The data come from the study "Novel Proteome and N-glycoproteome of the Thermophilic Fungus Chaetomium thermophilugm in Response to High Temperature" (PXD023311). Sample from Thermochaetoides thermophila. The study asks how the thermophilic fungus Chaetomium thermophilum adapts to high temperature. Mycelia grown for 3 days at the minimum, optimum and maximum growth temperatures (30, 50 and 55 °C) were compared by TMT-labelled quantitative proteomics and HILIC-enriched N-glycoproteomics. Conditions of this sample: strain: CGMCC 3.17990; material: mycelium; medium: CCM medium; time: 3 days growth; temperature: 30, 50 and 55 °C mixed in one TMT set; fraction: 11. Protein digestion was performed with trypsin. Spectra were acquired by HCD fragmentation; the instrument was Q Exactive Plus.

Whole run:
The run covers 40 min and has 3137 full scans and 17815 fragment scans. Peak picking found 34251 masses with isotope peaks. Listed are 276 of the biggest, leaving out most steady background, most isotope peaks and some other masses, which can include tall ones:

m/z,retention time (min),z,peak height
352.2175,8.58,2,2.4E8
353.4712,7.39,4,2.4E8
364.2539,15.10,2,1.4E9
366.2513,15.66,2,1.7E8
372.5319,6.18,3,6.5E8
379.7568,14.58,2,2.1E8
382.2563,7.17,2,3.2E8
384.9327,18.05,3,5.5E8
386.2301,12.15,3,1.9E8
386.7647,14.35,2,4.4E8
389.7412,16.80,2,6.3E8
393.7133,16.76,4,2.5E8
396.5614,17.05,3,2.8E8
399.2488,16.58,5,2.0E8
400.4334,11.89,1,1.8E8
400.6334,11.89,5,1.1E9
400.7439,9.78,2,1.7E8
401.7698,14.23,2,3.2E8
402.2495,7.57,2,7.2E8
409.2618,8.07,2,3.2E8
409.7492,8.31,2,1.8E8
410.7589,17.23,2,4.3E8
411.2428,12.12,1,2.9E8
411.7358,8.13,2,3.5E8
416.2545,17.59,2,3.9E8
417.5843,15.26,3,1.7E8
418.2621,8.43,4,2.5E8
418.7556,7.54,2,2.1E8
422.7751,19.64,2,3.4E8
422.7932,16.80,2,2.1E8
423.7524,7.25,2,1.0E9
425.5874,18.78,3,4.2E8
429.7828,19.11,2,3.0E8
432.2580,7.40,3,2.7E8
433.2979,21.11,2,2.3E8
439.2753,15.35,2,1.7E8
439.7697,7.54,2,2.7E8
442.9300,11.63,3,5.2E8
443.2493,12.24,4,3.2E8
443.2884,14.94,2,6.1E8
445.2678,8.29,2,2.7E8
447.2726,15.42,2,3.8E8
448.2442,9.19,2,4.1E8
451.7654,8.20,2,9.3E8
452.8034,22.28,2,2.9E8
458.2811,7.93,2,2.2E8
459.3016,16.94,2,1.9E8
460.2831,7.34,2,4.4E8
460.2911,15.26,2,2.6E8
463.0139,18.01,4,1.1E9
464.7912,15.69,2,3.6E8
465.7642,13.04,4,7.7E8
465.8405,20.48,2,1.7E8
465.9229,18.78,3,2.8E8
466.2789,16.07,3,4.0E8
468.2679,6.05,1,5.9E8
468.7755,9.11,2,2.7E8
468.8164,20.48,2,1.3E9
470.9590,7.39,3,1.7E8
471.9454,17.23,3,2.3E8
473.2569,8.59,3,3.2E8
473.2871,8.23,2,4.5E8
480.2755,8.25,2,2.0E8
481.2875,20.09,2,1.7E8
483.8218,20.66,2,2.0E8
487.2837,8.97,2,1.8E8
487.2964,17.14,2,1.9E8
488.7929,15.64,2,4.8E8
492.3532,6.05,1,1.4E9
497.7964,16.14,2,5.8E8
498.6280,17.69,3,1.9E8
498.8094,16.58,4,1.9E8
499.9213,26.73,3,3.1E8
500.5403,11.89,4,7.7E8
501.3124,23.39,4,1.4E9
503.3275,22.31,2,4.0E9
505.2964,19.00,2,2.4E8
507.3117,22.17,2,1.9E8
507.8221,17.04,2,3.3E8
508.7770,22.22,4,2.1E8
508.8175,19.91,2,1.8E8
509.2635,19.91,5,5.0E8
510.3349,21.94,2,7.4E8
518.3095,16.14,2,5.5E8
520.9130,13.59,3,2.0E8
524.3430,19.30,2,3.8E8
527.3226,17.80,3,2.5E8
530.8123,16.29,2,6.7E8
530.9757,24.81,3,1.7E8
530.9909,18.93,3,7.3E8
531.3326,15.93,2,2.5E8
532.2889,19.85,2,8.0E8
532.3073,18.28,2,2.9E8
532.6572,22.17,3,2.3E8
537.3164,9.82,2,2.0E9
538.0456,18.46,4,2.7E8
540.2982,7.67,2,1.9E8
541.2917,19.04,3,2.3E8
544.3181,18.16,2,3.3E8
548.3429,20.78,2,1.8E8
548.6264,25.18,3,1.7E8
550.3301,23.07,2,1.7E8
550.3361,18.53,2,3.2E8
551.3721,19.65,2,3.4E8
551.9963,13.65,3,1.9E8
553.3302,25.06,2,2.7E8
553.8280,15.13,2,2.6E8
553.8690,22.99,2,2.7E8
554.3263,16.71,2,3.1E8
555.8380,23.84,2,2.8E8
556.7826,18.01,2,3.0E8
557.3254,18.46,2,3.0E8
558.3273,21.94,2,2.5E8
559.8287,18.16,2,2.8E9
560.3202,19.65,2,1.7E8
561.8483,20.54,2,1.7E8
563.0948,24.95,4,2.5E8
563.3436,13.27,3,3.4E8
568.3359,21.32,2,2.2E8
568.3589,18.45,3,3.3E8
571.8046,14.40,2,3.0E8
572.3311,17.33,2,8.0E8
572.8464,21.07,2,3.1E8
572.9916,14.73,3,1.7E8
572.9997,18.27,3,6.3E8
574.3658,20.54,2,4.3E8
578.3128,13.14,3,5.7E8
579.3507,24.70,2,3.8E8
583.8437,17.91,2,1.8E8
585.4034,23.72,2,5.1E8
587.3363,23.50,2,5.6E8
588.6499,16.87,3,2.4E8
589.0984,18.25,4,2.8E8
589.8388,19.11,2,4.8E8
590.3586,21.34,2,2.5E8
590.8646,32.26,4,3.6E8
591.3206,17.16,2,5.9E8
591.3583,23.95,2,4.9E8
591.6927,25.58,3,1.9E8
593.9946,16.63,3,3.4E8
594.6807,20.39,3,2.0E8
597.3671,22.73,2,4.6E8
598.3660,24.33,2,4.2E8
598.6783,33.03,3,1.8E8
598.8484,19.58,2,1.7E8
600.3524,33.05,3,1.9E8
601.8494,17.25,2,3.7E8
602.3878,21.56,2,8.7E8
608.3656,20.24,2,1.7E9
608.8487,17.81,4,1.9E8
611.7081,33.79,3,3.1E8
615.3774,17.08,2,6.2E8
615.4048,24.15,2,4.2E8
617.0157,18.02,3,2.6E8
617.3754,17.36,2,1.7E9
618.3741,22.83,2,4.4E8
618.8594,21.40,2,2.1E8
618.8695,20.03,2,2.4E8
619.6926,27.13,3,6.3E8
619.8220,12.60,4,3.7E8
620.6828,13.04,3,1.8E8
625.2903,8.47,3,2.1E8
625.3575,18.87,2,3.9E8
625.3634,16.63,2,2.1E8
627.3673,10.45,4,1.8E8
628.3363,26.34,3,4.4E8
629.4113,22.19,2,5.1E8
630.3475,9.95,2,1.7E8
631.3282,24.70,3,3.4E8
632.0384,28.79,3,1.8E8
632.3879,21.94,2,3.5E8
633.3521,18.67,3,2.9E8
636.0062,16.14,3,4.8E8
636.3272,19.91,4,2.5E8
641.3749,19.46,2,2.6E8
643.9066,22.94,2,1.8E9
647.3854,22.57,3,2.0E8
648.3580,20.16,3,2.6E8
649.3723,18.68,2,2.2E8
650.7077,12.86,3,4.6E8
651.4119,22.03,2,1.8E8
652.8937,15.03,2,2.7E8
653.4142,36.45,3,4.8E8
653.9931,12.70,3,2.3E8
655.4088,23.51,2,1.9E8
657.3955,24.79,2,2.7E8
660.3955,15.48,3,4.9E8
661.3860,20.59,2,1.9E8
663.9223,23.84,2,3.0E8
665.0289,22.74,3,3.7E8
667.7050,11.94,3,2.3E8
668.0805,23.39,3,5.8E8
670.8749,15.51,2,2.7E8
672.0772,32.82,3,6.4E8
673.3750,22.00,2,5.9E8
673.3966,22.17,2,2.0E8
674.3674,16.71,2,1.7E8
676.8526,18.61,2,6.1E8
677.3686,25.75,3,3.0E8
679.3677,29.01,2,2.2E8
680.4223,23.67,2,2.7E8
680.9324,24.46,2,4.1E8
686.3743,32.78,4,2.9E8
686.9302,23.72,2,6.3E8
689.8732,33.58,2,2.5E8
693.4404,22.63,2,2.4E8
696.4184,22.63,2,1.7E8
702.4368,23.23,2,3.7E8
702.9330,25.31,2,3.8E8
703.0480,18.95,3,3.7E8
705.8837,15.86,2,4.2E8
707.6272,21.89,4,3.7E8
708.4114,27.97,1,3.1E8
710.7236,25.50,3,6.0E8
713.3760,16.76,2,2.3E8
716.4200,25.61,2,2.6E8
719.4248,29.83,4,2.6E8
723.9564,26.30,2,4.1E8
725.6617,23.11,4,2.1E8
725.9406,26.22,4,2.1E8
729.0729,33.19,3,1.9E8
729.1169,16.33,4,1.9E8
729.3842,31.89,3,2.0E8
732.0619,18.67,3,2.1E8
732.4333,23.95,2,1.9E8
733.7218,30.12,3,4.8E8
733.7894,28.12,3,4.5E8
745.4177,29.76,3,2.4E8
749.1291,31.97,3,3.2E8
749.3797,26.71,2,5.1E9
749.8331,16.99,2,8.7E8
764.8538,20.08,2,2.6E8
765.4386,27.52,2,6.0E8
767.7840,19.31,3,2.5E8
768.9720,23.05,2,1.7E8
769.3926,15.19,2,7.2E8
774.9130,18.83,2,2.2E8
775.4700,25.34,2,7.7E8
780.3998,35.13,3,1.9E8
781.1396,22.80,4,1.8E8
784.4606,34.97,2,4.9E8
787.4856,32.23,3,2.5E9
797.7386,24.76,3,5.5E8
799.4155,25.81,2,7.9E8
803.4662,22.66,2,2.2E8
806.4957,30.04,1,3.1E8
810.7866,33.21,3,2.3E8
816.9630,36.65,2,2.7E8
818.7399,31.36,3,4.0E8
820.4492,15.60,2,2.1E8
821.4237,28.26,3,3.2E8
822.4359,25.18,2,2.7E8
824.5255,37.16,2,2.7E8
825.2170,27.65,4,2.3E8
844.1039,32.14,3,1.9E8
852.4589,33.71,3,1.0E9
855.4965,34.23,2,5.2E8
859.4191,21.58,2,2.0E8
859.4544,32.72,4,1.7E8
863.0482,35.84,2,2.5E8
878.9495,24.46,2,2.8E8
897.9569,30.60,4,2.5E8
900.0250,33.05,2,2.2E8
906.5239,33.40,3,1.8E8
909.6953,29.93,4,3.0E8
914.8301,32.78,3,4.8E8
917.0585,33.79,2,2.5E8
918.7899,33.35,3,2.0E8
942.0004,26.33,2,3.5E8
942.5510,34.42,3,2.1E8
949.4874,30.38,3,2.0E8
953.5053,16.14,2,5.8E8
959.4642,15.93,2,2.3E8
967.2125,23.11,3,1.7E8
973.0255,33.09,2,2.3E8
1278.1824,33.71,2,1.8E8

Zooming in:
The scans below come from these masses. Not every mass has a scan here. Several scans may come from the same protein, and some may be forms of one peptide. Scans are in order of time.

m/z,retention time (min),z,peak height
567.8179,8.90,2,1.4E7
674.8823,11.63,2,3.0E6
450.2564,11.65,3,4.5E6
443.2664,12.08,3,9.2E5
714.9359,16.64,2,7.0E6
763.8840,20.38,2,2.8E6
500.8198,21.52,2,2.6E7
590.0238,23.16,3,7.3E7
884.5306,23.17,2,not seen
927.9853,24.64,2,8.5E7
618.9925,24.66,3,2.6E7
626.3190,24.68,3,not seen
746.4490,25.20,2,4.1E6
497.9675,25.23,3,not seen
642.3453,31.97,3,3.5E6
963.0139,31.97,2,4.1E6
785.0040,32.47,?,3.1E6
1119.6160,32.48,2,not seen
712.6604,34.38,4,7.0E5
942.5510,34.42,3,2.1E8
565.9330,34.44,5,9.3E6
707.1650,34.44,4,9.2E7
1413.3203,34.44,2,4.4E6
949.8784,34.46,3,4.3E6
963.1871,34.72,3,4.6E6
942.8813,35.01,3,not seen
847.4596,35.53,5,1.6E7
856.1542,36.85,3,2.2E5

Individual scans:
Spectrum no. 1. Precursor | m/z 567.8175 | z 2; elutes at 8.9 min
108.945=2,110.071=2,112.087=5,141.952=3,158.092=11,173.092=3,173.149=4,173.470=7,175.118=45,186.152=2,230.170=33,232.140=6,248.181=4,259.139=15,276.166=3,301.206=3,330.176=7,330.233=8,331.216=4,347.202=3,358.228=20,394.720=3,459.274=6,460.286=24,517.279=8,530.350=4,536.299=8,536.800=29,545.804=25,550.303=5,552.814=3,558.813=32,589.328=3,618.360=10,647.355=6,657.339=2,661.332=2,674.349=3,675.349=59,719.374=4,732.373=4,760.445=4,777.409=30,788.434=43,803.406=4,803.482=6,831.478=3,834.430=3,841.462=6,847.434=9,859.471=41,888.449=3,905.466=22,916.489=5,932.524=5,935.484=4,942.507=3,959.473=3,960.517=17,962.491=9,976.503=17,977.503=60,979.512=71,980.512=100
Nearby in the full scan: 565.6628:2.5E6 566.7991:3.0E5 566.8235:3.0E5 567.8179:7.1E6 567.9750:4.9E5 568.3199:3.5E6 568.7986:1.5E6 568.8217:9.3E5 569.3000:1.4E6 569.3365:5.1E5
Peptide: [TMT6plex]-QTSELATR (very strong, 99%)
Source protein: Vesicular-fusion protein SEC18 (CTHT_0006660, G0RYH0, Chaetomium thermophilum)
Peak identities: Imm-R-NH3 (112.087) | y1-NH3+ (158.092) | int. AT (173.092) | y1+ (175.118) | cleaved tag (230.170) | y2-NH3+ (259.139) | y2+ (276.166) | y3-NH3+ (330.176) | a1+ (330.233) | y3+ (347.202) | b1+ (358.228) | b2+ (459.274) | y4+ (460.286) | prec-H2O++ (558.813) | y5+ (589.328) | a4+ (647.355) | b4-H2O+ (657.339) | b4+ (675.349) | y7+ (777.409) | b5+ (788.434) | a6+ (831.478) | b6-H2O+ (841.462) | b6+ (859.471) | a7+ (932.524) | b7-H2O+ (942.507) | b7+ (960.517)

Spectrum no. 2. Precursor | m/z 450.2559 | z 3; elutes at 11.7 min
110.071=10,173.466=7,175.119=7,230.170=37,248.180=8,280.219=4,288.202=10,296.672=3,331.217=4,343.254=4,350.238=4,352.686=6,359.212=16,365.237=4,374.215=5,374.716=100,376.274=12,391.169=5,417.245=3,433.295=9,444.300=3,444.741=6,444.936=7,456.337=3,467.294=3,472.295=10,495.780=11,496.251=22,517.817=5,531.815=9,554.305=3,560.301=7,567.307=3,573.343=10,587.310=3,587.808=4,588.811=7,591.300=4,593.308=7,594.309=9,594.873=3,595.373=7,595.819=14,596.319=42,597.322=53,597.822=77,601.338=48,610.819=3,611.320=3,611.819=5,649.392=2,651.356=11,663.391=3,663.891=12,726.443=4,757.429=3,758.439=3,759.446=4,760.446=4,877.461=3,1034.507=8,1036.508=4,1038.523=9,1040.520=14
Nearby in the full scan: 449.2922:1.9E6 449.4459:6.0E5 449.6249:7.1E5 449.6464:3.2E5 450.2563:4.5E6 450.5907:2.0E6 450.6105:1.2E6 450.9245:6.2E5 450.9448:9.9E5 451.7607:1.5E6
Peptide: not identified

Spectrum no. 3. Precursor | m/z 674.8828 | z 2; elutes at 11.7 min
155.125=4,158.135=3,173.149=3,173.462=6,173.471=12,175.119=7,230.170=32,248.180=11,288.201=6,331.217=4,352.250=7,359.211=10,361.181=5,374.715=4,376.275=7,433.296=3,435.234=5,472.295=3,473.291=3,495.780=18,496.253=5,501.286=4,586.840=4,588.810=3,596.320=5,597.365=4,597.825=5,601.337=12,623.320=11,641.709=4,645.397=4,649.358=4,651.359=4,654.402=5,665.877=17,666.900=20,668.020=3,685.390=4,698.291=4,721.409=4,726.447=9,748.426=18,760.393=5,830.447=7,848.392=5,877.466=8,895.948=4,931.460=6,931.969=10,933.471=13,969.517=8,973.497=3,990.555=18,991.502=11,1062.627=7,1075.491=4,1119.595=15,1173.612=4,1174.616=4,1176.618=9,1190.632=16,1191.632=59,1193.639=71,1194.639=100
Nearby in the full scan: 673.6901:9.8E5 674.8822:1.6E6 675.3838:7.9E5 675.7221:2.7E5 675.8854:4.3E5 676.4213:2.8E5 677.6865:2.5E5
Peptide: no peptide assigned

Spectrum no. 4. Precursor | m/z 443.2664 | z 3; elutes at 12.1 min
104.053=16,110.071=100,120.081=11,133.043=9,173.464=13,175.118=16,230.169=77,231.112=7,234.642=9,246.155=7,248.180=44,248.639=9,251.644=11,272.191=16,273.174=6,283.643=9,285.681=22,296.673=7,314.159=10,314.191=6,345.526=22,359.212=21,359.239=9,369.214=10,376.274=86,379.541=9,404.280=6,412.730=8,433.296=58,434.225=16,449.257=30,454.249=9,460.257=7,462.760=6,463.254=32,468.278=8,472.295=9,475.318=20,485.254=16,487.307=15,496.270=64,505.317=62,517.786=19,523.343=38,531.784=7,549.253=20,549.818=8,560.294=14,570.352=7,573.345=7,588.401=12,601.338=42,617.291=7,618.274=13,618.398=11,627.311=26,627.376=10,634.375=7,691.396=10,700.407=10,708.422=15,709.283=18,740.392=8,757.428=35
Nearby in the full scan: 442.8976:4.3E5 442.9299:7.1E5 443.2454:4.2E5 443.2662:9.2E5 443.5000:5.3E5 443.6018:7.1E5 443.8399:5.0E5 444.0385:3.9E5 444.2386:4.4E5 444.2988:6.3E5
Peptide: [TMT6plex]-EIEVGHGK[TMT6plex] picked at isotope +1 (very strong, 99%)
Source protein: 40S ribosomal protein S7 (CTHT_0021240, G0S8C4, Chaetomium thermophilum)
Peak identities: Imm-H (110.071) | cleaved tag (230.169) | y3++ (285.681) | y4++ (314.191) | b1+ (359.212) | y1+ (376.274) | y2+ (433.296) | b2+ (472.295) | y3+ (570.352) | a3+ (573.345) | b3+ (601.338) | y4+ (627.376) | b4+ (700.407) | b5+ (757.428)

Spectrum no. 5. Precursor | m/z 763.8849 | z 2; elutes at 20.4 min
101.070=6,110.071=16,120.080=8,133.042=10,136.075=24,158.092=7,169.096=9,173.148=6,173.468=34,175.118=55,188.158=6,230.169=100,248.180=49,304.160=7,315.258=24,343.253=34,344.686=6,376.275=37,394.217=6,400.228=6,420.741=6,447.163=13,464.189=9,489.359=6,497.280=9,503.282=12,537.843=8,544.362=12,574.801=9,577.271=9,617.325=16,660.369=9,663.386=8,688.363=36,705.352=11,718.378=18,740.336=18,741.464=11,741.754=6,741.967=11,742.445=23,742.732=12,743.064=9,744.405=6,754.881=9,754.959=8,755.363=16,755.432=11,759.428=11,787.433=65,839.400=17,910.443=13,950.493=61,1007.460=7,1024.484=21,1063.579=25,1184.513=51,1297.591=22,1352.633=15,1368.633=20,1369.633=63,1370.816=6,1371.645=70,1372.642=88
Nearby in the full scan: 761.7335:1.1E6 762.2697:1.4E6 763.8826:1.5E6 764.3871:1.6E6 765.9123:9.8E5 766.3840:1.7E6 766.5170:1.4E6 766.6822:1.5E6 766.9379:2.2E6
Peptide: [TMT6plex]-LC[Carbamidomethyl]NAVYIC[Carbamidomethyl]ER (very strong, 99%)
Source protein: Succinate--CoA ligase [ADP-forming] subunit beta, mitochondrial (CTHT_0005390, G0RY46, Chaetomium thermophilum)
Peak identities: Imm-C(cam) (133.042) | Imm-Y (136.075) | y1-NH3+ (158.092) | y1+ (175.118) | cleaved tag (230.169) | y2+ (304.160) | a1+ (315.258) | b1+ (343.253) | y3-NH3+ (447.163) | y3+ (464.189) | b2+ (503.282) | y4+ (577.271) | b3+ (617.325) | a4+ (660.369) | b4+ (688.363) | y5+ (740.336) | prec-H2O++ (754.881) | prec-NH3++ (755.363) | b5+ (787.433) | y6+ (839.400) | y7+ (910.443) | b6+ (950.493) | y8-NH3+ (1007.460) | y8+ (1024.484) | b7+ (1063.579) | y9+ (1184.513) | b9+ (1352.633)

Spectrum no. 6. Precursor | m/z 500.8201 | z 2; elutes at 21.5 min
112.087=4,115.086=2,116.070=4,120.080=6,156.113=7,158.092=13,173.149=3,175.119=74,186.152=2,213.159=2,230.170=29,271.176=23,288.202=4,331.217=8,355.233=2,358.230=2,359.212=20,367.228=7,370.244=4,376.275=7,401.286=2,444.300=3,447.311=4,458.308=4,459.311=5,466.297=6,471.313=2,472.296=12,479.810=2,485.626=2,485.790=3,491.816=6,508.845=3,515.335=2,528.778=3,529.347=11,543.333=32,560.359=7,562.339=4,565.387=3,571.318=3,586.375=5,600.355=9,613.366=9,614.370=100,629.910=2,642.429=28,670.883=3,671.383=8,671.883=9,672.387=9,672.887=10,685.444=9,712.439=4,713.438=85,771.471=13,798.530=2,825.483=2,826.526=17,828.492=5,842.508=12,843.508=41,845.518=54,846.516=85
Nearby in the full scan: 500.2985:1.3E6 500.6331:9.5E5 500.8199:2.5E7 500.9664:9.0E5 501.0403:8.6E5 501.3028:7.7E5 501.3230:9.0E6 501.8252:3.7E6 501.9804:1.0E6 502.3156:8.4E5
Peptide: [TMT6plex]-ELAAVLR (very strong, 99%)
Source protein: Vesicular-fusion protein SEC18 (CTHT_0006660, G0RYH0, Chaetomium thermophilum)
Peak identities: Imm-R-NH3 (112.087) | y1-NH3+ (158.092) | y1+ (175.119) | int. VL (213.159) | cleaved tag (230.170) | y2-NH3+ (271.176) | y2+ (288.202) | a1+ (331.217) | int. LAAV (355.233) | b1+ (359.212) | y3-NH3+ (370.244) | a2+ (444.300) | y4+ (458.308) | b2+ (472.296) | prec-H2O++ (491.816) | a3+ (515.335) | y5+ (529.347) | b3+ (543.333) | a4+ (586.375) | b4+ (614.370) | y6+ (642.429) | a5+ (685.444) | b5+ (713.438) | a6+ (798.530) | b6+ (826.526)

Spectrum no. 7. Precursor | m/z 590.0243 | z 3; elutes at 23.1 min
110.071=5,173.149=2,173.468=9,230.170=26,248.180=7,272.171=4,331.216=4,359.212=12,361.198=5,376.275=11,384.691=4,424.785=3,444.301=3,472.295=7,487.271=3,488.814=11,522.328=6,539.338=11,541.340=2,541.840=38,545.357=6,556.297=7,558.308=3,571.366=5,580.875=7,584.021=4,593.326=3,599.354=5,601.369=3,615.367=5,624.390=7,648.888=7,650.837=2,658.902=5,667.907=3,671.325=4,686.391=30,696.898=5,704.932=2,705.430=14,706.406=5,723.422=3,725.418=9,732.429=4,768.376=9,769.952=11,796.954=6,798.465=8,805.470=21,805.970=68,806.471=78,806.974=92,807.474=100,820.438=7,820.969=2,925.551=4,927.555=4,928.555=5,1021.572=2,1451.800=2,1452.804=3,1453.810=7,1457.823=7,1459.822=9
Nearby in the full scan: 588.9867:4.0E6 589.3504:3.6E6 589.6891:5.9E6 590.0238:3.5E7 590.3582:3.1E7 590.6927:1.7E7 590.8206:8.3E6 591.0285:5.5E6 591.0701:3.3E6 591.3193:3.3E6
Peptide: [TMT6plex]-EIVDK[TMT6plex]WYK[TMT6plex] (very strong, 99%)
Source protein: Cystathionine beta-synthase (CTHT_0022050, G0S402, Chaetomium thermophilum)
Peak identities: cleaved tag (230.170) | a1+ (331.216) | b1+ (359.212) | y1+ (376.275) | a2+ (444.301) | b2+ (472.295) | b5++ (522.328) | y2+ (539.338) | y4++ (541.840) | b3+ (571.366) | prec-H2O+++ (584.021) | y5++ (599.354) | b6++ (615.367) | y6++ (648.888) | b4+ (686.391) | b7++ (696.898) | y7++ (705.430) | y3+ (725.418)

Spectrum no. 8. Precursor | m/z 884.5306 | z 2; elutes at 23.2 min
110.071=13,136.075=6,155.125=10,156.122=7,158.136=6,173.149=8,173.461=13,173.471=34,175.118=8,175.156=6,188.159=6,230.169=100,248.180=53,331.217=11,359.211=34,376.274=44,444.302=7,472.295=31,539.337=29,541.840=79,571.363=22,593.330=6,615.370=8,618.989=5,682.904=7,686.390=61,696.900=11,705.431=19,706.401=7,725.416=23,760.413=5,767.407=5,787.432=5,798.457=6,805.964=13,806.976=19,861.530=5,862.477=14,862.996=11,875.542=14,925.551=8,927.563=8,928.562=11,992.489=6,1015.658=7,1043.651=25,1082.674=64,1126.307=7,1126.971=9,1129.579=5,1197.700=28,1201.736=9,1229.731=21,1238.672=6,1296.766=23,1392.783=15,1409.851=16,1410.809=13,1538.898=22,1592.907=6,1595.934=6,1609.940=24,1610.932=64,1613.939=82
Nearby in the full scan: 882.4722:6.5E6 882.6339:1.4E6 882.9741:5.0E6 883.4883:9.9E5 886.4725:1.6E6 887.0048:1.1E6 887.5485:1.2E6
The same neutral mass as scan 7, at another charge and at about the same time. Shared peaks include scan 7's b4+, b6++, b7++, y1+, y2+, y3+, y4++ and y7++.
Peptide: [TMT6plex]-EIVDK[TMT6plex]WYK[TMT6plex] (very strong, 99%)
Source protein: Cystathionine beta-synthase (CTHT_0022050, G0S402, Chaetomium thermophilum)
Peak identities: Imm-Y (136.075) | cleaved tag (230.169) | a1+ (331.217) | b1+ (359.211) | y1+ (376.274) | a2+ (444.302) | b2+ (472.295) | y2+ (539.337) | y4++ (541.840) | b3+ (571.363) | b6++ (615.370) | b4+ (686.390) | b7++ (696.900) | y7++ (705.431) | y3+ (725.416) | a5+ (1015.658) | b5+ (1043.651) | y4+ (1082.674) | y5+ (1197.700) | a6+ (1201.736) | b6+ (1229.731) | y6+ (1296.766) | b7+ (1392.783) | y7+ (1409.851)

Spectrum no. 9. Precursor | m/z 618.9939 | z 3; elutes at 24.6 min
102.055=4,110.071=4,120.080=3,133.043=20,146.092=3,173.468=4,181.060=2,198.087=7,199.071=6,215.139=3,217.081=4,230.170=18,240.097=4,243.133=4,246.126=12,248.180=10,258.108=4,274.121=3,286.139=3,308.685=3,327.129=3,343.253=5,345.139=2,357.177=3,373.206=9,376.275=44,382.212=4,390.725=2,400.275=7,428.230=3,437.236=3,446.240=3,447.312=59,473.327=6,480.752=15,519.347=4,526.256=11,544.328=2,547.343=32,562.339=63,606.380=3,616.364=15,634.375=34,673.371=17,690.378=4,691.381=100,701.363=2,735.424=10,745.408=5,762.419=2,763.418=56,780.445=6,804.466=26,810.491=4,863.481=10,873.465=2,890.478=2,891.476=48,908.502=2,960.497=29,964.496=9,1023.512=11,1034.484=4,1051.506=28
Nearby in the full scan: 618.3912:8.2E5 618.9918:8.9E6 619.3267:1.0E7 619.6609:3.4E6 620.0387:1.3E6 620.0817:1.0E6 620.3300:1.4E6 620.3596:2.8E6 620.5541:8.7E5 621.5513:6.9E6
Peptide: [TMT6plex]-LGFSEQC[Carbamidomethyl]IEDAK[TMT6plex] (very strong, 99%)
Source protein: Succinate--CoA ligase [ADP-forming] subunit beta, mitochondrial (CTHT_0005390, G0RY46, Chaetomium thermophilum)
Peak identities: Imm-E (102.055) | Imm-F (120.080) | Imm-C(cam) (133.043) | int. SE-H2O (199.071) | int. IE-CO (215.139) | int. SE (217.081) | cleaved tag (230.170) | int. EQ-H2O (240.097) | int. IE (243.133) | int. C[Carbamidomethyl]I-CO (246.126) | int. EQ (258.108) | int. C[Carbamidomethyl]I (274.121) | int. SEQ-H2O (327.129) | b1+ (343.253) | int. SEQ (345.139) | y1+ (376.275) | b2+ (400.275) | y2+ (447.312) | a3+ (519.347) | y3-H2O+ (544.328) | b3+ (547.343) | y3+ (562.339) | a4+ (606.380) | b4-H2O+ (616.364) | b4+ (634.375) | y4-H2O+ (673.371) | y4+ (691.381) | a5+ (735.424) | b5-H2O+ (745.408) | b5+ (763.418) | y5+ (804.466) | a6+ (863.481) | b6-H2O+ (873.465) | b6+ (891.476) | y6+ (964.496) | a7+ (1023.512) | b7-NH3+ (1034.484) | b7+ (1051.506)

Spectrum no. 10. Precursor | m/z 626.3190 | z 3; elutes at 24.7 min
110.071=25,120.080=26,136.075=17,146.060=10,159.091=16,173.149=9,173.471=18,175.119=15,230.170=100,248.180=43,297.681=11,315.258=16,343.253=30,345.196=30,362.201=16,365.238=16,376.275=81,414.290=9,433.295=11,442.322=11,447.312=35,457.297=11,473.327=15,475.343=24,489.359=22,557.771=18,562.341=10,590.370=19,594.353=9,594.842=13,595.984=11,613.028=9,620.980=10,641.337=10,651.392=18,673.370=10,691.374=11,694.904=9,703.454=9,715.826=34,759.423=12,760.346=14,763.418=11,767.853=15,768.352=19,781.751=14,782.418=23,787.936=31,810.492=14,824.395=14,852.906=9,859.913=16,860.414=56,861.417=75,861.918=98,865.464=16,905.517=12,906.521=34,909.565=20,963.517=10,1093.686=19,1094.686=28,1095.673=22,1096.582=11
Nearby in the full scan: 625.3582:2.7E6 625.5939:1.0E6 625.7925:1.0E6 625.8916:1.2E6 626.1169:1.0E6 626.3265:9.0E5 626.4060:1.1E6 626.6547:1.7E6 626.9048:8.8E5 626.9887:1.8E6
Peptide: [TMT6plex]-LGFSEQC[Carbamidomethyl]IEDAK[TMT6plex] with a sodium ion in place of a proton (+21.982 Da); the site is not settled (weak, 40%)
Source protein: Succinate--CoA ligase [ADP-forming] subunit beta, mitochondrial (CTHT_0005390, G0RY46, Chaetomium thermophilum), if the peptide is right
Peak identities: Imm-F (120.080) | cleaved tag (230.170) | a1+ (315.258) | b1+ (343.253) | y1+ (376.275) | y2+ (447.312) | y7++ (557.771) | y3+ (562.341) | b5+ (763.418) | y11++ (767.853) | y11++ iso1 (768.352)

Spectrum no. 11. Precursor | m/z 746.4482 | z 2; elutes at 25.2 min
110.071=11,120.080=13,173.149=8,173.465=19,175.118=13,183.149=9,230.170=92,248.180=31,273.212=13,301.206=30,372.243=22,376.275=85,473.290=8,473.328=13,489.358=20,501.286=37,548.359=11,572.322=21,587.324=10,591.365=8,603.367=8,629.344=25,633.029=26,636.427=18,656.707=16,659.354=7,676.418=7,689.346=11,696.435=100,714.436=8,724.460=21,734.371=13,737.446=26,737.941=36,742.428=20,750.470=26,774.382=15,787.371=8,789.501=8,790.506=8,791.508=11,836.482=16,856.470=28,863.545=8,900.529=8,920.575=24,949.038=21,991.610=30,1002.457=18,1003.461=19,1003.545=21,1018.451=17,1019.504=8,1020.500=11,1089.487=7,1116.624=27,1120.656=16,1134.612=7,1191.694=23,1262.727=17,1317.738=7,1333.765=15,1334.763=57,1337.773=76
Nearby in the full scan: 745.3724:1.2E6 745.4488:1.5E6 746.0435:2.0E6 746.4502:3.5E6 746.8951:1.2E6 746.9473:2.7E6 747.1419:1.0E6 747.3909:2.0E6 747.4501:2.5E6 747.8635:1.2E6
Peptide: [TMT6plex]-AAEAGLNFIK[TMT6plex] (very strong, 99%)
Source protein: Succinate--CoA ligase [ADP-forming] subunit beta, mitochondrial (CTHT_0005390, G0RY46, Chaetomium thermophilum)
Peak identities: Imm-F (120.080) | cleaved tag (230.170) | a1+ (273.212) | b1+ (301.206) | b2+ (372.243) | y1+ (376.275) | a3+ (473.290) | y2+ (489.358) | b3+ (501.286) | b4+ (572.322) | b5+ (629.344) | y3+ (636.427) | a6+ (714.436) | prec-H2O++ (737.446) | prec-NH3++ (737.941) | b6+ (742.428) | y4+ (750.470) | b7+ (856.470) | y5+ (863.545) | y6+ (920.575) | y7+ (991.610) | b8+ (1003.545) | b9+ (1116.624) | y8+ (1120.656) | y9+ (1191.694)

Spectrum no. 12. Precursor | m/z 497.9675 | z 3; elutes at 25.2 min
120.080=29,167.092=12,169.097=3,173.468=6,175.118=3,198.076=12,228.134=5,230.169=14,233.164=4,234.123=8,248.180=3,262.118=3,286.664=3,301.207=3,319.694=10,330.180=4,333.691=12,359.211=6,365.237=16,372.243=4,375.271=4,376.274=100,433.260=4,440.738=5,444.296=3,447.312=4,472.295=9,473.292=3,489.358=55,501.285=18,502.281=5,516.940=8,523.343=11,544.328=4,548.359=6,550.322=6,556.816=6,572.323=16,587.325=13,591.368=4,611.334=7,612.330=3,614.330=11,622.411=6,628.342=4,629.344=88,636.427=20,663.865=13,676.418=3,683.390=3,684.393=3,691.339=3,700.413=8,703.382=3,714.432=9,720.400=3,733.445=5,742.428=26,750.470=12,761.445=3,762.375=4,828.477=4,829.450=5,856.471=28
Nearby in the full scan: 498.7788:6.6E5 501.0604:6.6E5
Same neutral mass as scan 11, in a different charge state and at about the same time. Shared peaks include scan 11's b4+, b5+, b6+, b7+, y1+, y2+, y3+ and y4+.
Peptide: [TMT6plex]-AAEAGLNFIK[TMT6plex] (very strong, 99%)
Source protein: Succinate--CoA ligase [ADP-forming] subunit beta, mitochondrial (CTHT_0005390, G0RY46, Chaetomium thermophilum)
Peak identities: Imm-F (120.080) | int. LN (228.134) | cleaved tag (230.169) | int. NF-CO (234.123) | int. NF (262.118) | b1+ (301.207) | b2+ (372.243) | y1+ (376.274) | a3+ (473.292) | y2+ (489.358) | b3+ (501.285) | a4+ (544.328) | b4+ (572.323) | b5-H2O+ (611.334) | b5+ (629.344) | y3+ (636.427) | a6+ (714.432) | y4-NH3+ (733.445) | b6+ (742.428) | y4+ (750.470) | a7+ (828.477) | b7+ (856.471)

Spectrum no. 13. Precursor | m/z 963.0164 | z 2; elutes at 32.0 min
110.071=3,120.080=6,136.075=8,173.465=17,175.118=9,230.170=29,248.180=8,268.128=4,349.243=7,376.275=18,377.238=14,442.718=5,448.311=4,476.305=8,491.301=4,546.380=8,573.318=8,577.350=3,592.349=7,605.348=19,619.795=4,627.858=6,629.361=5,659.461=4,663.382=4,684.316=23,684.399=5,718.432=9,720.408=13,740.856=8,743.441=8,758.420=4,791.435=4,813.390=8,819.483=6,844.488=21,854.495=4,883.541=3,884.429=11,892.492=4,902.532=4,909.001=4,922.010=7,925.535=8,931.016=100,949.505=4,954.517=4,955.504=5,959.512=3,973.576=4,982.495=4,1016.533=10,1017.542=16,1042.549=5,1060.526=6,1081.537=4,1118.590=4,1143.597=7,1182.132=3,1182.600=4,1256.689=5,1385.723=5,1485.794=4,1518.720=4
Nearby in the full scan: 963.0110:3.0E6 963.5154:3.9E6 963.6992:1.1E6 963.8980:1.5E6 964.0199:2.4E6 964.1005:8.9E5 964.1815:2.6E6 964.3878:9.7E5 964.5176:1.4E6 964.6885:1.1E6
Peptide: [TMT6plex]-FVEITM[Oxidation]DTPLSALSR (very strong, 99%)
Source protein: Cystathionine beta-synthase (CTHT_0022050, G0S402, Chaetomium thermophilum)
Peak identities: Imm-F (120.080) | y1+ (175.118) | cleaved tag (230.170) | a1+ (349.243) | b1+ (377.238) | a2+ (448.311) | b2+ (476.305) | a3+ (577.350) | b3+ (605.348) | y6-NH3+ (629.361) | b4+ (718.432) | y7+ (743.441) | b5+ (819.483) | y8+ (844.488) | prec-CH4SO++ (931.016) | y9+ (959.512) | b7-CH4SO+ (1017.542) | y10-CH4SO+ (1042.549) | b7+ (1081.537) | b8-CH4SO+ (1118.590) | y11-CH4SO+ (1143.597) | b8+ (1182.600) | y12-CH4SO+ (1256.689) | y13-CH4SO+ (1385.723)

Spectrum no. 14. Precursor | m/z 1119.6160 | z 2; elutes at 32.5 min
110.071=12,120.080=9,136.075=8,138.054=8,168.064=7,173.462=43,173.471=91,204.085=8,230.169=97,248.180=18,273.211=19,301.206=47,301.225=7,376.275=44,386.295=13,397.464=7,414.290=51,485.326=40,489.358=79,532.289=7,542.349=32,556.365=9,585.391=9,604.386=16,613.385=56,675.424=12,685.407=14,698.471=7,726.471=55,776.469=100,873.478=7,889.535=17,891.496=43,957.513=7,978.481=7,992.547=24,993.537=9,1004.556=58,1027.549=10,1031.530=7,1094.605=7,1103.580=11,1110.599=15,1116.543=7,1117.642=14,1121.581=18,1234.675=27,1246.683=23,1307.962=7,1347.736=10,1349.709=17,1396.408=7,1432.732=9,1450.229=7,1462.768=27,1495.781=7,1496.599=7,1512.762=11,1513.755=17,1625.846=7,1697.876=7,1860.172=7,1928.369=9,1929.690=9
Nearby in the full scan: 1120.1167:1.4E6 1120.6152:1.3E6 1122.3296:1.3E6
Peptide: [TMT6plex]-AIAGALYDLETN[Deamidated]TADLK[TMT6plex] (very strong, 99%)
Source protein: 40S ribosomal protein S7 (CTHT_0021240, G0S8C4, Chaetomium thermophilum)
Peak identities: Imm-Y (136.075) | cleaved tag (230.169) | a1+ (273.211) | b1+ (301.206) | y1+ (376.275) | a2+ (386.295) | b2+ (414.290) | b3+ (485.326) | y2+ (489.358) | b4+ (542.349) | a5+ (585.391) | y3+ (604.386) | b5+ (613.385) | y4+ (675.424) | a6+ (698.471) | b6+ (726.471) | y5+ (776.469) | y6-H2O+ (873.478) | b7+ (889.535) | y6+ (891.496) | y7+ (992.547) | b8+ (1004.556) | y8-H2O+ (1103.580) | prec-H2O++ (1110.599) | b9+ (1117.642) | y8+ (1121.581) | y9+ (1234.675) | b10+ (1246.683) | b11+ (1347.736) | y10+ (1349.709) | b12+ (1462.768) | y11+ (1512.762) | y11+ iso1 (1513.755) | y12+ (1625.846)

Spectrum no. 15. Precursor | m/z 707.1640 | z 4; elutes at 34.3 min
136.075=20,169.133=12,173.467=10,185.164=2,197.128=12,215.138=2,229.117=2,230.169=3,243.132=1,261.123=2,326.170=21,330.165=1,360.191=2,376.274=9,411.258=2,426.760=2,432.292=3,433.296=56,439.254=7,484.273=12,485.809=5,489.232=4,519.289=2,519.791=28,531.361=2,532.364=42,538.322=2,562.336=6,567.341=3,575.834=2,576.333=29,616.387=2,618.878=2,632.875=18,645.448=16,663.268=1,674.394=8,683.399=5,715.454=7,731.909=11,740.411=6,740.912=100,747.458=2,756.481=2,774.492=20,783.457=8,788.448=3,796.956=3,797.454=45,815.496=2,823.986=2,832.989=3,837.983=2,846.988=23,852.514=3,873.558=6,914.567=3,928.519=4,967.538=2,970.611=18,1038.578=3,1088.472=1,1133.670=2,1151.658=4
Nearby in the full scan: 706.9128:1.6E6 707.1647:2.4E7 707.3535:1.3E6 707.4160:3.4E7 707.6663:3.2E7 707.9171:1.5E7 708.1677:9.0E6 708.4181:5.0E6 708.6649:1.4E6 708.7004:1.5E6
Peptide: [TMT6plex]-TLTAVHDAILTDLVYPVEIVGK[TMT6plex] (very strong, 99%)
Source protein: 40S ribosomal protein S7 (CTHT_0021240, G0S8C4, Chaetomium thermophilum)
Peak identities: Imm-Y (136.075) | int. PV-CO (169.133) | int. PV (197.128) | int. LT (215.138) | int. DL (229.117) | cleaved tag (230.169) | int. EI (243.132) | int. YP (261.123) | int. PVE (326.170) | int. LTD (330.165) | int. VYP (360.191) | y1+ (376.274) | b6++ (426.760) | y2+ (433.296) | int. PVEI (439.254) | b7++ (484.273) | y7++ (485.809) | int. YPVE (489.232) | b8++ (519.791) | y3+ (532.364) | int. PVEIV (538.322) | y8++ (567.341) | b9++ (576.333) | b4+ (616.387) | b10++ (632.875) | y4+ (645.448) | b11-H2O++ (674.394) | b11++ (683.399) | b5+ (715.454) | b12-H2O++ (731.909) | b12++ (740.912) | y5-H2O+ (756.481) | y5+ (774.492) | b13-H2O++ (788.448) | b13++ (797.454) | b14++ (846.988) | b6+ (852.514) | y6+ (873.558) | b15++ (928.519) | b7+ (967.538) | y7+ (970.611) | b8+ (1038.578) | y8+ (1133.670) | b9+ (1151.658)

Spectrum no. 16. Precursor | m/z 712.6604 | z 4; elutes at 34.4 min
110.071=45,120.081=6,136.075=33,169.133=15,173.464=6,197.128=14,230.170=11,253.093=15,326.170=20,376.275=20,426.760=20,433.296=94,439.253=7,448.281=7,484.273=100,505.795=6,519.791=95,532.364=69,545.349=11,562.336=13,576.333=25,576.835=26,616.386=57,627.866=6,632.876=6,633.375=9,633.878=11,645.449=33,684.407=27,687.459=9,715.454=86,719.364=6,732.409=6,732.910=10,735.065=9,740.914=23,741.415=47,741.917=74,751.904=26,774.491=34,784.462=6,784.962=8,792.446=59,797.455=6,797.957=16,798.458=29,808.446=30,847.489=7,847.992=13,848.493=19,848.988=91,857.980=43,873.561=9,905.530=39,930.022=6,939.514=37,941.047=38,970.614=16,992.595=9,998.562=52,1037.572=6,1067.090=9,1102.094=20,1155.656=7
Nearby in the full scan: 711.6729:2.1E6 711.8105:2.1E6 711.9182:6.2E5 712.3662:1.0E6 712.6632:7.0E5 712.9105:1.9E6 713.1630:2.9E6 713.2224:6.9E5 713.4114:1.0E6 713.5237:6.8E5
Peptide: not identified

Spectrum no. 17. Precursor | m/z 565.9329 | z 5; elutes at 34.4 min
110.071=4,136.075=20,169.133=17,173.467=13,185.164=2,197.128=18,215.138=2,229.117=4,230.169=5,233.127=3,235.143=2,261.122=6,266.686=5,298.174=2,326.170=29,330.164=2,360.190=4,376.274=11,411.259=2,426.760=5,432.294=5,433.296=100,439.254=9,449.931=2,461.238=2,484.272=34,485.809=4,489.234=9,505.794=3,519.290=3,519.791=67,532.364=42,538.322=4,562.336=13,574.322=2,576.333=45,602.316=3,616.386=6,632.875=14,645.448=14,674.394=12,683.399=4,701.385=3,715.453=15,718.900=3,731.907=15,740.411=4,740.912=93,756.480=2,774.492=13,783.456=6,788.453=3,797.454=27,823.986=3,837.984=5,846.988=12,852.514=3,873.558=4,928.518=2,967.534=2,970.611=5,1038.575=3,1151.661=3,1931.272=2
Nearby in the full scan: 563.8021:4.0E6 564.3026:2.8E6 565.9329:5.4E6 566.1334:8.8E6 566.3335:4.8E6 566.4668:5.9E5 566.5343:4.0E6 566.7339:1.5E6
Same neutral mass as scan 15, at another charge and at about the same time. The peaks in common include that scan's y1+, y2+, y3+, y4+, y5+, y6+, y7+ and y7++.
Peptide: [TMT6plex]-TLTAVHDAILTDLVYPVEIVGK[TMT6plex] (very strong, 99%)
Source protein: 40S ribosomal protein S7 (CTHT_0021240, G0S8C4, Chaetomium thermophilum)
Peak identities: Imm-H (110.071) | Imm-Y (136.075) | int. PV-CO (169.133) | int. PV (197.128) | int. LT (215.138) | int. DL (229.117) | cleaved tag (230.169) | int. YP-CO (233.127) | int. YP (261.122) | y3++ (266.686) | int. PVE (326.170) | int. LTD (330.164) | int. VYP (360.190) | y1+ (376.274) | b6++ (426.760) | y2+ (433.296) | int. PVEI (439.254) | b7++ (484.272) | y7++ (485.809) | int. YPVE (489.234) | b8++ (519.791) | y3+ (532.364) | int. PVEIV (538.322) | prec-H2O^5 (562.336) | b9++ (576.333) | b4+ (616.386) | b10++ (632.875) | y4+ (645.448) | b11-H2O++ (674.394) | b11++ (683.399) | b5+ (715.453) | b12-H2O++ (731.907) | b12++ (740.912) | y5-H2O+ (756.480) | y5+ (774.492) | b13-H2O++ (788.453) | b13++ (797.454) | b14++ (846.988) | b6+ (852.514) | y6+ (873.558) | b15++ (928.518) | b7+ (967.534) | y7+ (970.611) | b8+ (1038.575) | b9+ (1151.661)

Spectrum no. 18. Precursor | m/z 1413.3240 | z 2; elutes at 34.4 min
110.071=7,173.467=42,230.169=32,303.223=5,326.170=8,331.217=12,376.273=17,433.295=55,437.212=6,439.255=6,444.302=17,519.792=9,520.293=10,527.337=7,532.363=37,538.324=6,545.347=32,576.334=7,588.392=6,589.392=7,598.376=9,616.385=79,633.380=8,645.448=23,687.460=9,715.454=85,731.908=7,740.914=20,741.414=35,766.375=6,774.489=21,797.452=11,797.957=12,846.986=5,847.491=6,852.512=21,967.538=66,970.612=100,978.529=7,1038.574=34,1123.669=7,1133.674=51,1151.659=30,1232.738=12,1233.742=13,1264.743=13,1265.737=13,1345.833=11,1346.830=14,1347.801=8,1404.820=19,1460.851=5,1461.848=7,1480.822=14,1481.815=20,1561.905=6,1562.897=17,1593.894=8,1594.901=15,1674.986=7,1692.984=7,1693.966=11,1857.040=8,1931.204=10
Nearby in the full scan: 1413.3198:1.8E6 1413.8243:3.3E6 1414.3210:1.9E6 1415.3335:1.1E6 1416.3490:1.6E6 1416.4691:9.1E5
The same neutral mass as scan 17, at another charge and at about the same time. Shared peaks include scan 17's b13++, b14++, y1+, y2+, y3+, y4+, y5+ and y7+.
Peptide: [TMT6plex]-TLTAVHDAILTDLVYPVEIVGK[TMT6plex] (very strong, 99%)
Source protein: 40S ribosomal protein S7 (CTHT_0021240, G0S8C4, Chaetomium thermophilum)
Peak identities: Imm-H (110.071) | cleaved tag (230.169) | a1+ (303.223) | int. PVE (326.170) | b1+ (331.217) | y1+ (376.273) | y2+ (433.295) | int. HDAI (437.212) | int. PVEI (439.255) | b2+ (444.302) | b3-H2O+ (527.337) | y3+ (532.363) | int. PVEIV (538.324) | b3+ (545.347) | a4+ (588.392) | b4-H2O+ (598.376) | b4+ (616.385) | y4+ (645.448) | a5+ (687.460) | b5+ (715.454) | b12-H2O++ (731.908) | b12++ (740.914) | b12++ iso1 (741.414) | y5+ (774.489) | b13++ (797.452) | b13++ iso1 (797.957) | b14++ (846.986) | b14++ iso1 (847.491) | b6+ (852.512) | b7+ (967.538) | y7+ (970.612) | b8+ (1038.574) | a9+ (1123.669) | y8+ (1133.674) | b9+ (1151.659) | y9+ (1232.738) | y9+ iso1 (1233.742) | b10+ (1264.743) | b10+ iso1 (1265.737) | y10+ (1345.833) | y10+ iso1 (1346.830) | prec-NH3++ (1404.820) | y11+ (1460.851) | y11+ iso1 (1461.848) | b12+ (1480.822) | b12+ iso1 (1481.815) | y12+ (1561.905) | b13+ (1593.894) | y13+ (1674.986) | b14+ (1692.984)

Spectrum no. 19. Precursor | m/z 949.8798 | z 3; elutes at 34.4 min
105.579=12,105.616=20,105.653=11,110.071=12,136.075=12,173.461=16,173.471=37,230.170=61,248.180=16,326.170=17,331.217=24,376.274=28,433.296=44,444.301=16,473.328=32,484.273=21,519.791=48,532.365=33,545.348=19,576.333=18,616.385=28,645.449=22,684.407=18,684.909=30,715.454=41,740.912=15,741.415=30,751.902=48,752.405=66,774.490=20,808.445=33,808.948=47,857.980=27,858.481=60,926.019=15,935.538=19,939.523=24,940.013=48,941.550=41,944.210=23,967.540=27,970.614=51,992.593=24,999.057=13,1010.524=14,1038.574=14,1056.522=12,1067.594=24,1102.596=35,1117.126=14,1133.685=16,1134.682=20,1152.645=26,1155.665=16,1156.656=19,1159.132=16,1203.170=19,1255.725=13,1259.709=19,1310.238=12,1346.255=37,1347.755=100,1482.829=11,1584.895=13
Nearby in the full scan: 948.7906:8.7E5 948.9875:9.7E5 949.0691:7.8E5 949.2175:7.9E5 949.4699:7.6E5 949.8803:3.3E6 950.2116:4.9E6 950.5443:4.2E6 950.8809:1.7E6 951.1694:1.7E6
Against scan 18, the neutral mass is about 21.98 Da heavier. Recurring here: that scan's b7+, b8+, y1+, y2+, y3+, y4+, y5+ and y7+. Moved by the same mass, divided by the ion's charge: that scan's b12++ to 751.902, b13++ to 808.445, b14++ to 857.980, y11+ to 1482.829.
Peptide: [TMT6plex]-TLTAVHDAILTDLVYPVEIVGK[TMT6plex] + a sodium ion in place of a proton (+21.982 Da) (site open) (strong, 90%)
Source protein: 40S ribosomal protein S7 (CTHT_0021240, G0S8C4, Chaetomium thermophilum)
Peak identities: Imm-H (110.071) | Imm-Y (136.075) | cleaved tag (230.170) | int. PVE (326.170) | b1+ (331.217) | y1+ (376.274) | y2+ (433.296) | b2+ (444.301) | b7++ (484.273) | b8++ (519.791) | y3+ (532.365) | b3+ (545.348) | b9++ (576.333) | b4+ (616.385) | y4+ (645.449) | b5+ (715.454) | b12++ (751.902) | b12++ iso1 (752.405) | y5+ (774.490) | b13++ (808.445) | b13++ iso1 (808.948) | b14++ (857.980) | prec-NH3+++ (944.210) | b7+ (967.540) | y7+ (970.614) | b8+ (1038.574) | y11+ (1482.829)

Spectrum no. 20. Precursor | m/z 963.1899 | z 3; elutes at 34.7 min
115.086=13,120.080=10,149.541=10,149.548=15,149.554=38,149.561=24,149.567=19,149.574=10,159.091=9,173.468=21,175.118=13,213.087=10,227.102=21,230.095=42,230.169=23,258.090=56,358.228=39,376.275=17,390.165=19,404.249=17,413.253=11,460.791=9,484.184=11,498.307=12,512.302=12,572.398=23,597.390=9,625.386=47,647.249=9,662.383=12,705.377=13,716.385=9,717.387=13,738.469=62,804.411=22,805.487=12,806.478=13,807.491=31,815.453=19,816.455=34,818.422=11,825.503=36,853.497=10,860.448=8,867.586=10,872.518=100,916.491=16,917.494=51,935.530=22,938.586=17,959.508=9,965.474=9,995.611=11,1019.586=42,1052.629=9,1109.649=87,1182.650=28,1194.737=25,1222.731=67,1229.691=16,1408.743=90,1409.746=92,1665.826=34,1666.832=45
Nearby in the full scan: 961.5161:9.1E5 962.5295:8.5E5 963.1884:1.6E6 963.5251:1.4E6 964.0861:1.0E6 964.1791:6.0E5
Peptide: [TMT6plex]-QPGLISLGGGLPC[Carbamidomethyl]PEYFPISSLSLR (very strong, 99%)
Source protein: aromatic-amino-acid transaminase (CTHT_0057710, G0SCM0, Chaetomium thermophilum)
Peak identities: Imm-F (120.080) | y1+ (175.118) | int. PE (227.102) | int. PC[Carbamidomethyl]-CO (230.095) | cleaved tag (230.169) | int. PC[Carbamidomethyl] (258.090) | b1+ (358.228) | int. PEY (390.165) | int. PC[Carbamidomethyl]PE (484.184) | b3+ (512.302) | a4+ (597.390) | b4+ (625.386) | int. PC[Carbamidomethyl]PEY (647.249) | y6+ (662.383) | b5+ (738.469) | b6-H2O+ (807.491) | b6+ (825.503) | y8+ (872.518) | b7+ (938.586) | b8+ (995.611) | y9+ (1019.586) | b9+ (1052.629) | b10+ (1109.649) | y10+ (1182.650) | a11+ (1194.737) | b11+ (1222.731) | y12+ (1408.743) | y12+ iso1 (1409.746) | y14+ (1665.826) | y14+ iso1 (1666.832)

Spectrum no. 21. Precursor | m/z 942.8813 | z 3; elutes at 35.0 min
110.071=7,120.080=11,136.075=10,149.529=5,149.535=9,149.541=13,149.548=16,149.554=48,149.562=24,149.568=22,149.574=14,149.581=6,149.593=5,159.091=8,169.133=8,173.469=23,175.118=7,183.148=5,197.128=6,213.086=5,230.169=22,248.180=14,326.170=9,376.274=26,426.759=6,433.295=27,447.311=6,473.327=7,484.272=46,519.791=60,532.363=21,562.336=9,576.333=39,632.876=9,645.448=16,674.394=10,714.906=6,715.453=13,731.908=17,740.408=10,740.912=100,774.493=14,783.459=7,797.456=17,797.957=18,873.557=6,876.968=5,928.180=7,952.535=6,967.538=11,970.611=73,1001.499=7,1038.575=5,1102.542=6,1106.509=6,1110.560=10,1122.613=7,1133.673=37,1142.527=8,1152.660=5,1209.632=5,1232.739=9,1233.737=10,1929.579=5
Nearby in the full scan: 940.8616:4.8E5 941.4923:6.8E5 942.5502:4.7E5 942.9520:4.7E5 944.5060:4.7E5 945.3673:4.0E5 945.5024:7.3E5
Peptide: [TMT6plex]-TLTAVHDAILTDLVYPVEIVGK[TMT6plex] picked at isotope +1 (very strong, 99%)
Source protein: 40S ribosomal protein S7 (CTHT_0021240, G0S8C4, Chaetomium thermophilum)
Peak identities: Imm-H (110.071) | Imm-Y (136.075) | int. PV-CO (169.133) | int. PV (197.128) | cleaved tag (230.169) | int. PVE (326.170) | y1+ (376.274) | b6++ (426.759) | y2+ (433.295) | b7++ (484.272) | b8++ (519.791) | y3+ (532.363) | b9++ (576.333) | b10++ (632.876) | y4+ (645.448) | b11-H2O++ (674.394) | b5+ (715.453) | b12-H2O++ (731.908) | b12++ (740.912) | y5+ (774.493) | b13++ (797.456) | b13++ iso1 (797.957) | y6+ (873.557) | b7+ (967.538) | y7+ (970.611) | b8+ (1038.575) | y8+ (1133.673) | y9+ (1232.739) | y9+ iso1 (1233.737)

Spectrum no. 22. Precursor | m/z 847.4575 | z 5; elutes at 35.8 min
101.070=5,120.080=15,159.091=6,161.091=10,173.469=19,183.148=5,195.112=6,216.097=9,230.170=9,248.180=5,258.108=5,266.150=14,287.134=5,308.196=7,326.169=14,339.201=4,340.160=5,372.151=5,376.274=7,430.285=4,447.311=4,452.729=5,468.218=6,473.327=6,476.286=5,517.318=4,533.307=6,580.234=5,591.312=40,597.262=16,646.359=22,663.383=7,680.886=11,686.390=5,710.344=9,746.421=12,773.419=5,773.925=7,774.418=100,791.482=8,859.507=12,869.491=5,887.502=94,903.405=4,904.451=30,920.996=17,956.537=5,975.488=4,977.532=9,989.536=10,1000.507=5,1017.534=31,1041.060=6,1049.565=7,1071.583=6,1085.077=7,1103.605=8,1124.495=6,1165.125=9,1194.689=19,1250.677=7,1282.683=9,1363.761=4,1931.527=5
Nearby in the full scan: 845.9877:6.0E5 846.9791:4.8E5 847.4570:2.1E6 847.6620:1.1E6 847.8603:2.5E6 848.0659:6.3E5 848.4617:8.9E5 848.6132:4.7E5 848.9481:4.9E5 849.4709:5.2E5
Peptide: not identified

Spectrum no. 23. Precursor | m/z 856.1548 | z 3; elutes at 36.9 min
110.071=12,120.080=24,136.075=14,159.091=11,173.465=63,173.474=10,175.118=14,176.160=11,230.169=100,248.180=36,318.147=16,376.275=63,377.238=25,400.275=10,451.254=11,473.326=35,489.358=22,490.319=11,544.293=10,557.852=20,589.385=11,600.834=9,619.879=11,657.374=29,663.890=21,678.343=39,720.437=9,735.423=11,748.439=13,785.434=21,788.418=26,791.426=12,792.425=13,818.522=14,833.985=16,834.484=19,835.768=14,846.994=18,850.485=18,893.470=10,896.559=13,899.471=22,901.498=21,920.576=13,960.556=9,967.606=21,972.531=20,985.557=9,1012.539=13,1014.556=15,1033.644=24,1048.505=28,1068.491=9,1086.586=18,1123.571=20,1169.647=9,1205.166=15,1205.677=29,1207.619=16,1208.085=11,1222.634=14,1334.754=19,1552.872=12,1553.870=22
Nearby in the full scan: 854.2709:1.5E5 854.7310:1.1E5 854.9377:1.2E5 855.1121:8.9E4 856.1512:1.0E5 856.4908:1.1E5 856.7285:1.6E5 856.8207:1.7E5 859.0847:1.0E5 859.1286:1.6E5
Peptide: unassigned

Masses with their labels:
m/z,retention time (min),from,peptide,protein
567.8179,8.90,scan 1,[TMT6plex]-QTSELATR,Vesicular-fusion protein SEC18 (G0RYH0)
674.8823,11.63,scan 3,no label,-
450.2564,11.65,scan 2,no label,-
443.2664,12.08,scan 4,[TMT6plex]-EIEVGHGK[TMT6plex] picked at isotope +1,40S ribosomal protein S7 (G0S8C4)
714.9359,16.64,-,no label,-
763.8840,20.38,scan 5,[TMT6plex]-LC[Carbamidomethyl]NAVYIC[Carbamidomethyl]ER,"Succinate--CoA ligase [ADP-forming] subunit beta, mitochondrial (G0RY46)"
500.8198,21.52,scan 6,[TMT6plex]-ELAAVLR,Vesicular-fusion protein SEC18 (G0RYH0)
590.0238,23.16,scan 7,[TMT6plex]-EIVDK[TMT6plex]WYK[TMT6plex],Cystathionine beta-synthase (G0S402)
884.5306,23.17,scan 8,[TMT6plex]-EIVDK[TMT6plex]WYK[TMT6plex],Cystathionine beta-synthase (G0S402)
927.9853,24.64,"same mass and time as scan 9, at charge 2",[TMT6plex]-LGFSEQC[Carbamidomethyl]IEDAK[TMT6plex],"Succinate--CoA ligase [ADP-forming] subunit beta, mitochondrial (G0RY46)"
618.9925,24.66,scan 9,[TMT6plex]-LGFSEQC[Carbamidomethyl]IEDAK[TMT6plex],"Succinate--CoA ligase [ADP-forming] subunit beta, mitochondrial (G0RY46)"
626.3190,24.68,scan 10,[TMT6plex]-LGFSEQC[Carbamidomethyl]IEDAK[TMT6plex] with a sodium ion in place of a proton (+21.982 Da) (unlocalised) (only a guess),"Succinate--CoA ligase [ADP-forming] subunit beta, mitochondrial (G0RY46), if the peptide is right"
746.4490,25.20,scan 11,[TMT6plex]-AAEAGLNFIK[TMT6plex],"Succinate--CoA ligase [ADP-forming] subunit beta, mitochondrial (G0RY46)"
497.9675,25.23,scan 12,[TMT6plex]-AAEAGLNFIK[TMT6plex],"Succinate--CoA ligase [ADP-forming] subunit beta, mitochondrial (G0RY46)"
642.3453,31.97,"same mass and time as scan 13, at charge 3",[TMT6plex]-FVEITM[Oxidation]DTPLSALSR,Cystathionine beta-synthase (G0S402)
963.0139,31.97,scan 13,[TMT6plex]-FVEITM[Oxidation]DTPLSALSR,Cystathionine beta-synthase (G0S402)
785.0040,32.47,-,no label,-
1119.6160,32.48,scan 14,[TMT6plex]-AIAGALYDLETN[Deamidated]TADLK[TMT6plex],40S ribosomal protein S7 (G0S8C4)
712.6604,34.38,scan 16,no label,-
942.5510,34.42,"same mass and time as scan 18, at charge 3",[TMT6plex]-TLTAVHDAILTDLVYPVEIVGK[TMT6plex],40S ribosomal protein S7 (G0S8C4)
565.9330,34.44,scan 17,[TMT6plex]-TLTAVHDAILTDLVYPVEIVGK[TMT6plex],40S ribosomal protein S7 (G0S8C4)
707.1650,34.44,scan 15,[TMT6plex]-TLTAVHDAILTDLVYPVEIVGK[TMT6plex],40S ribosomal protein S7 (G0S8C4)
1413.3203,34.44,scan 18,[TMT6plex]-TLTAVHDAILTDLVYPVEIVGK[TMT6plex],40S ribosomal protein S7 (G0S8C4)
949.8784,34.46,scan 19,[TMT6plex]-TLTAVHDAILTDLVYPVEIVGK[TMT6plex] with a sodium ion in place of a proton (+21.982 Da); the site is not settled,40S ribosomal protein S7 (G0S8C4)
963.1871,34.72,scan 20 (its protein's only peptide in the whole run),[TMT6plex]-QPGLISLGGGLPC[Carbamidomethyl]PEYFPISSLSLR,aromatic-amino-acid transaminase (G0SCM0) (rests on one peptide)
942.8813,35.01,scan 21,[TMT6plex]-TLTAVHDAILTDLVYPVEIVGK[TMT6plex] picked at isotope +1,40S ribosomal protein S7 (G0S8C4)
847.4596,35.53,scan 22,no label,-
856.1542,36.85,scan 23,no label,-

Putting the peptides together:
- Scans 1 and 6: 2 peptides of Vesicular-fusion protein SEC18 (CTHT_0006660, G0RYH0, Chaetomium thermophilum). These scans cover residues 288-295 and 801-807 of its 900 residues.
- Scans 4, 14, 15, 17, 18, 19 and 21: 3 peptides of 40S ribosomal protein S7 (CTHT_0021240, G0S8C4, Chaetomium thermophilum). These scans cover residues 25-41, 54-61 and 127-148 of its 203 residues.
- Scans 5, 9, 11 and 12: 3 peptides of Succinate--CoA ligase [ADP-forming] subunit beta, mitochondrial (CTHT_0005390, G0RY46, Chaetomium thermophilum). These scans cover residues 578-587, 653-664 and 731-740 of its 890 residues. Scan 10 may belong here too.
- Scans 7, 8 and 13: 2 peptides of Cystathionine beta-synthase (CTHT_0022050, G0S402, Chaetomium thermophilum). These scans cover residues 264-271 and 477-491 of its 532 residues.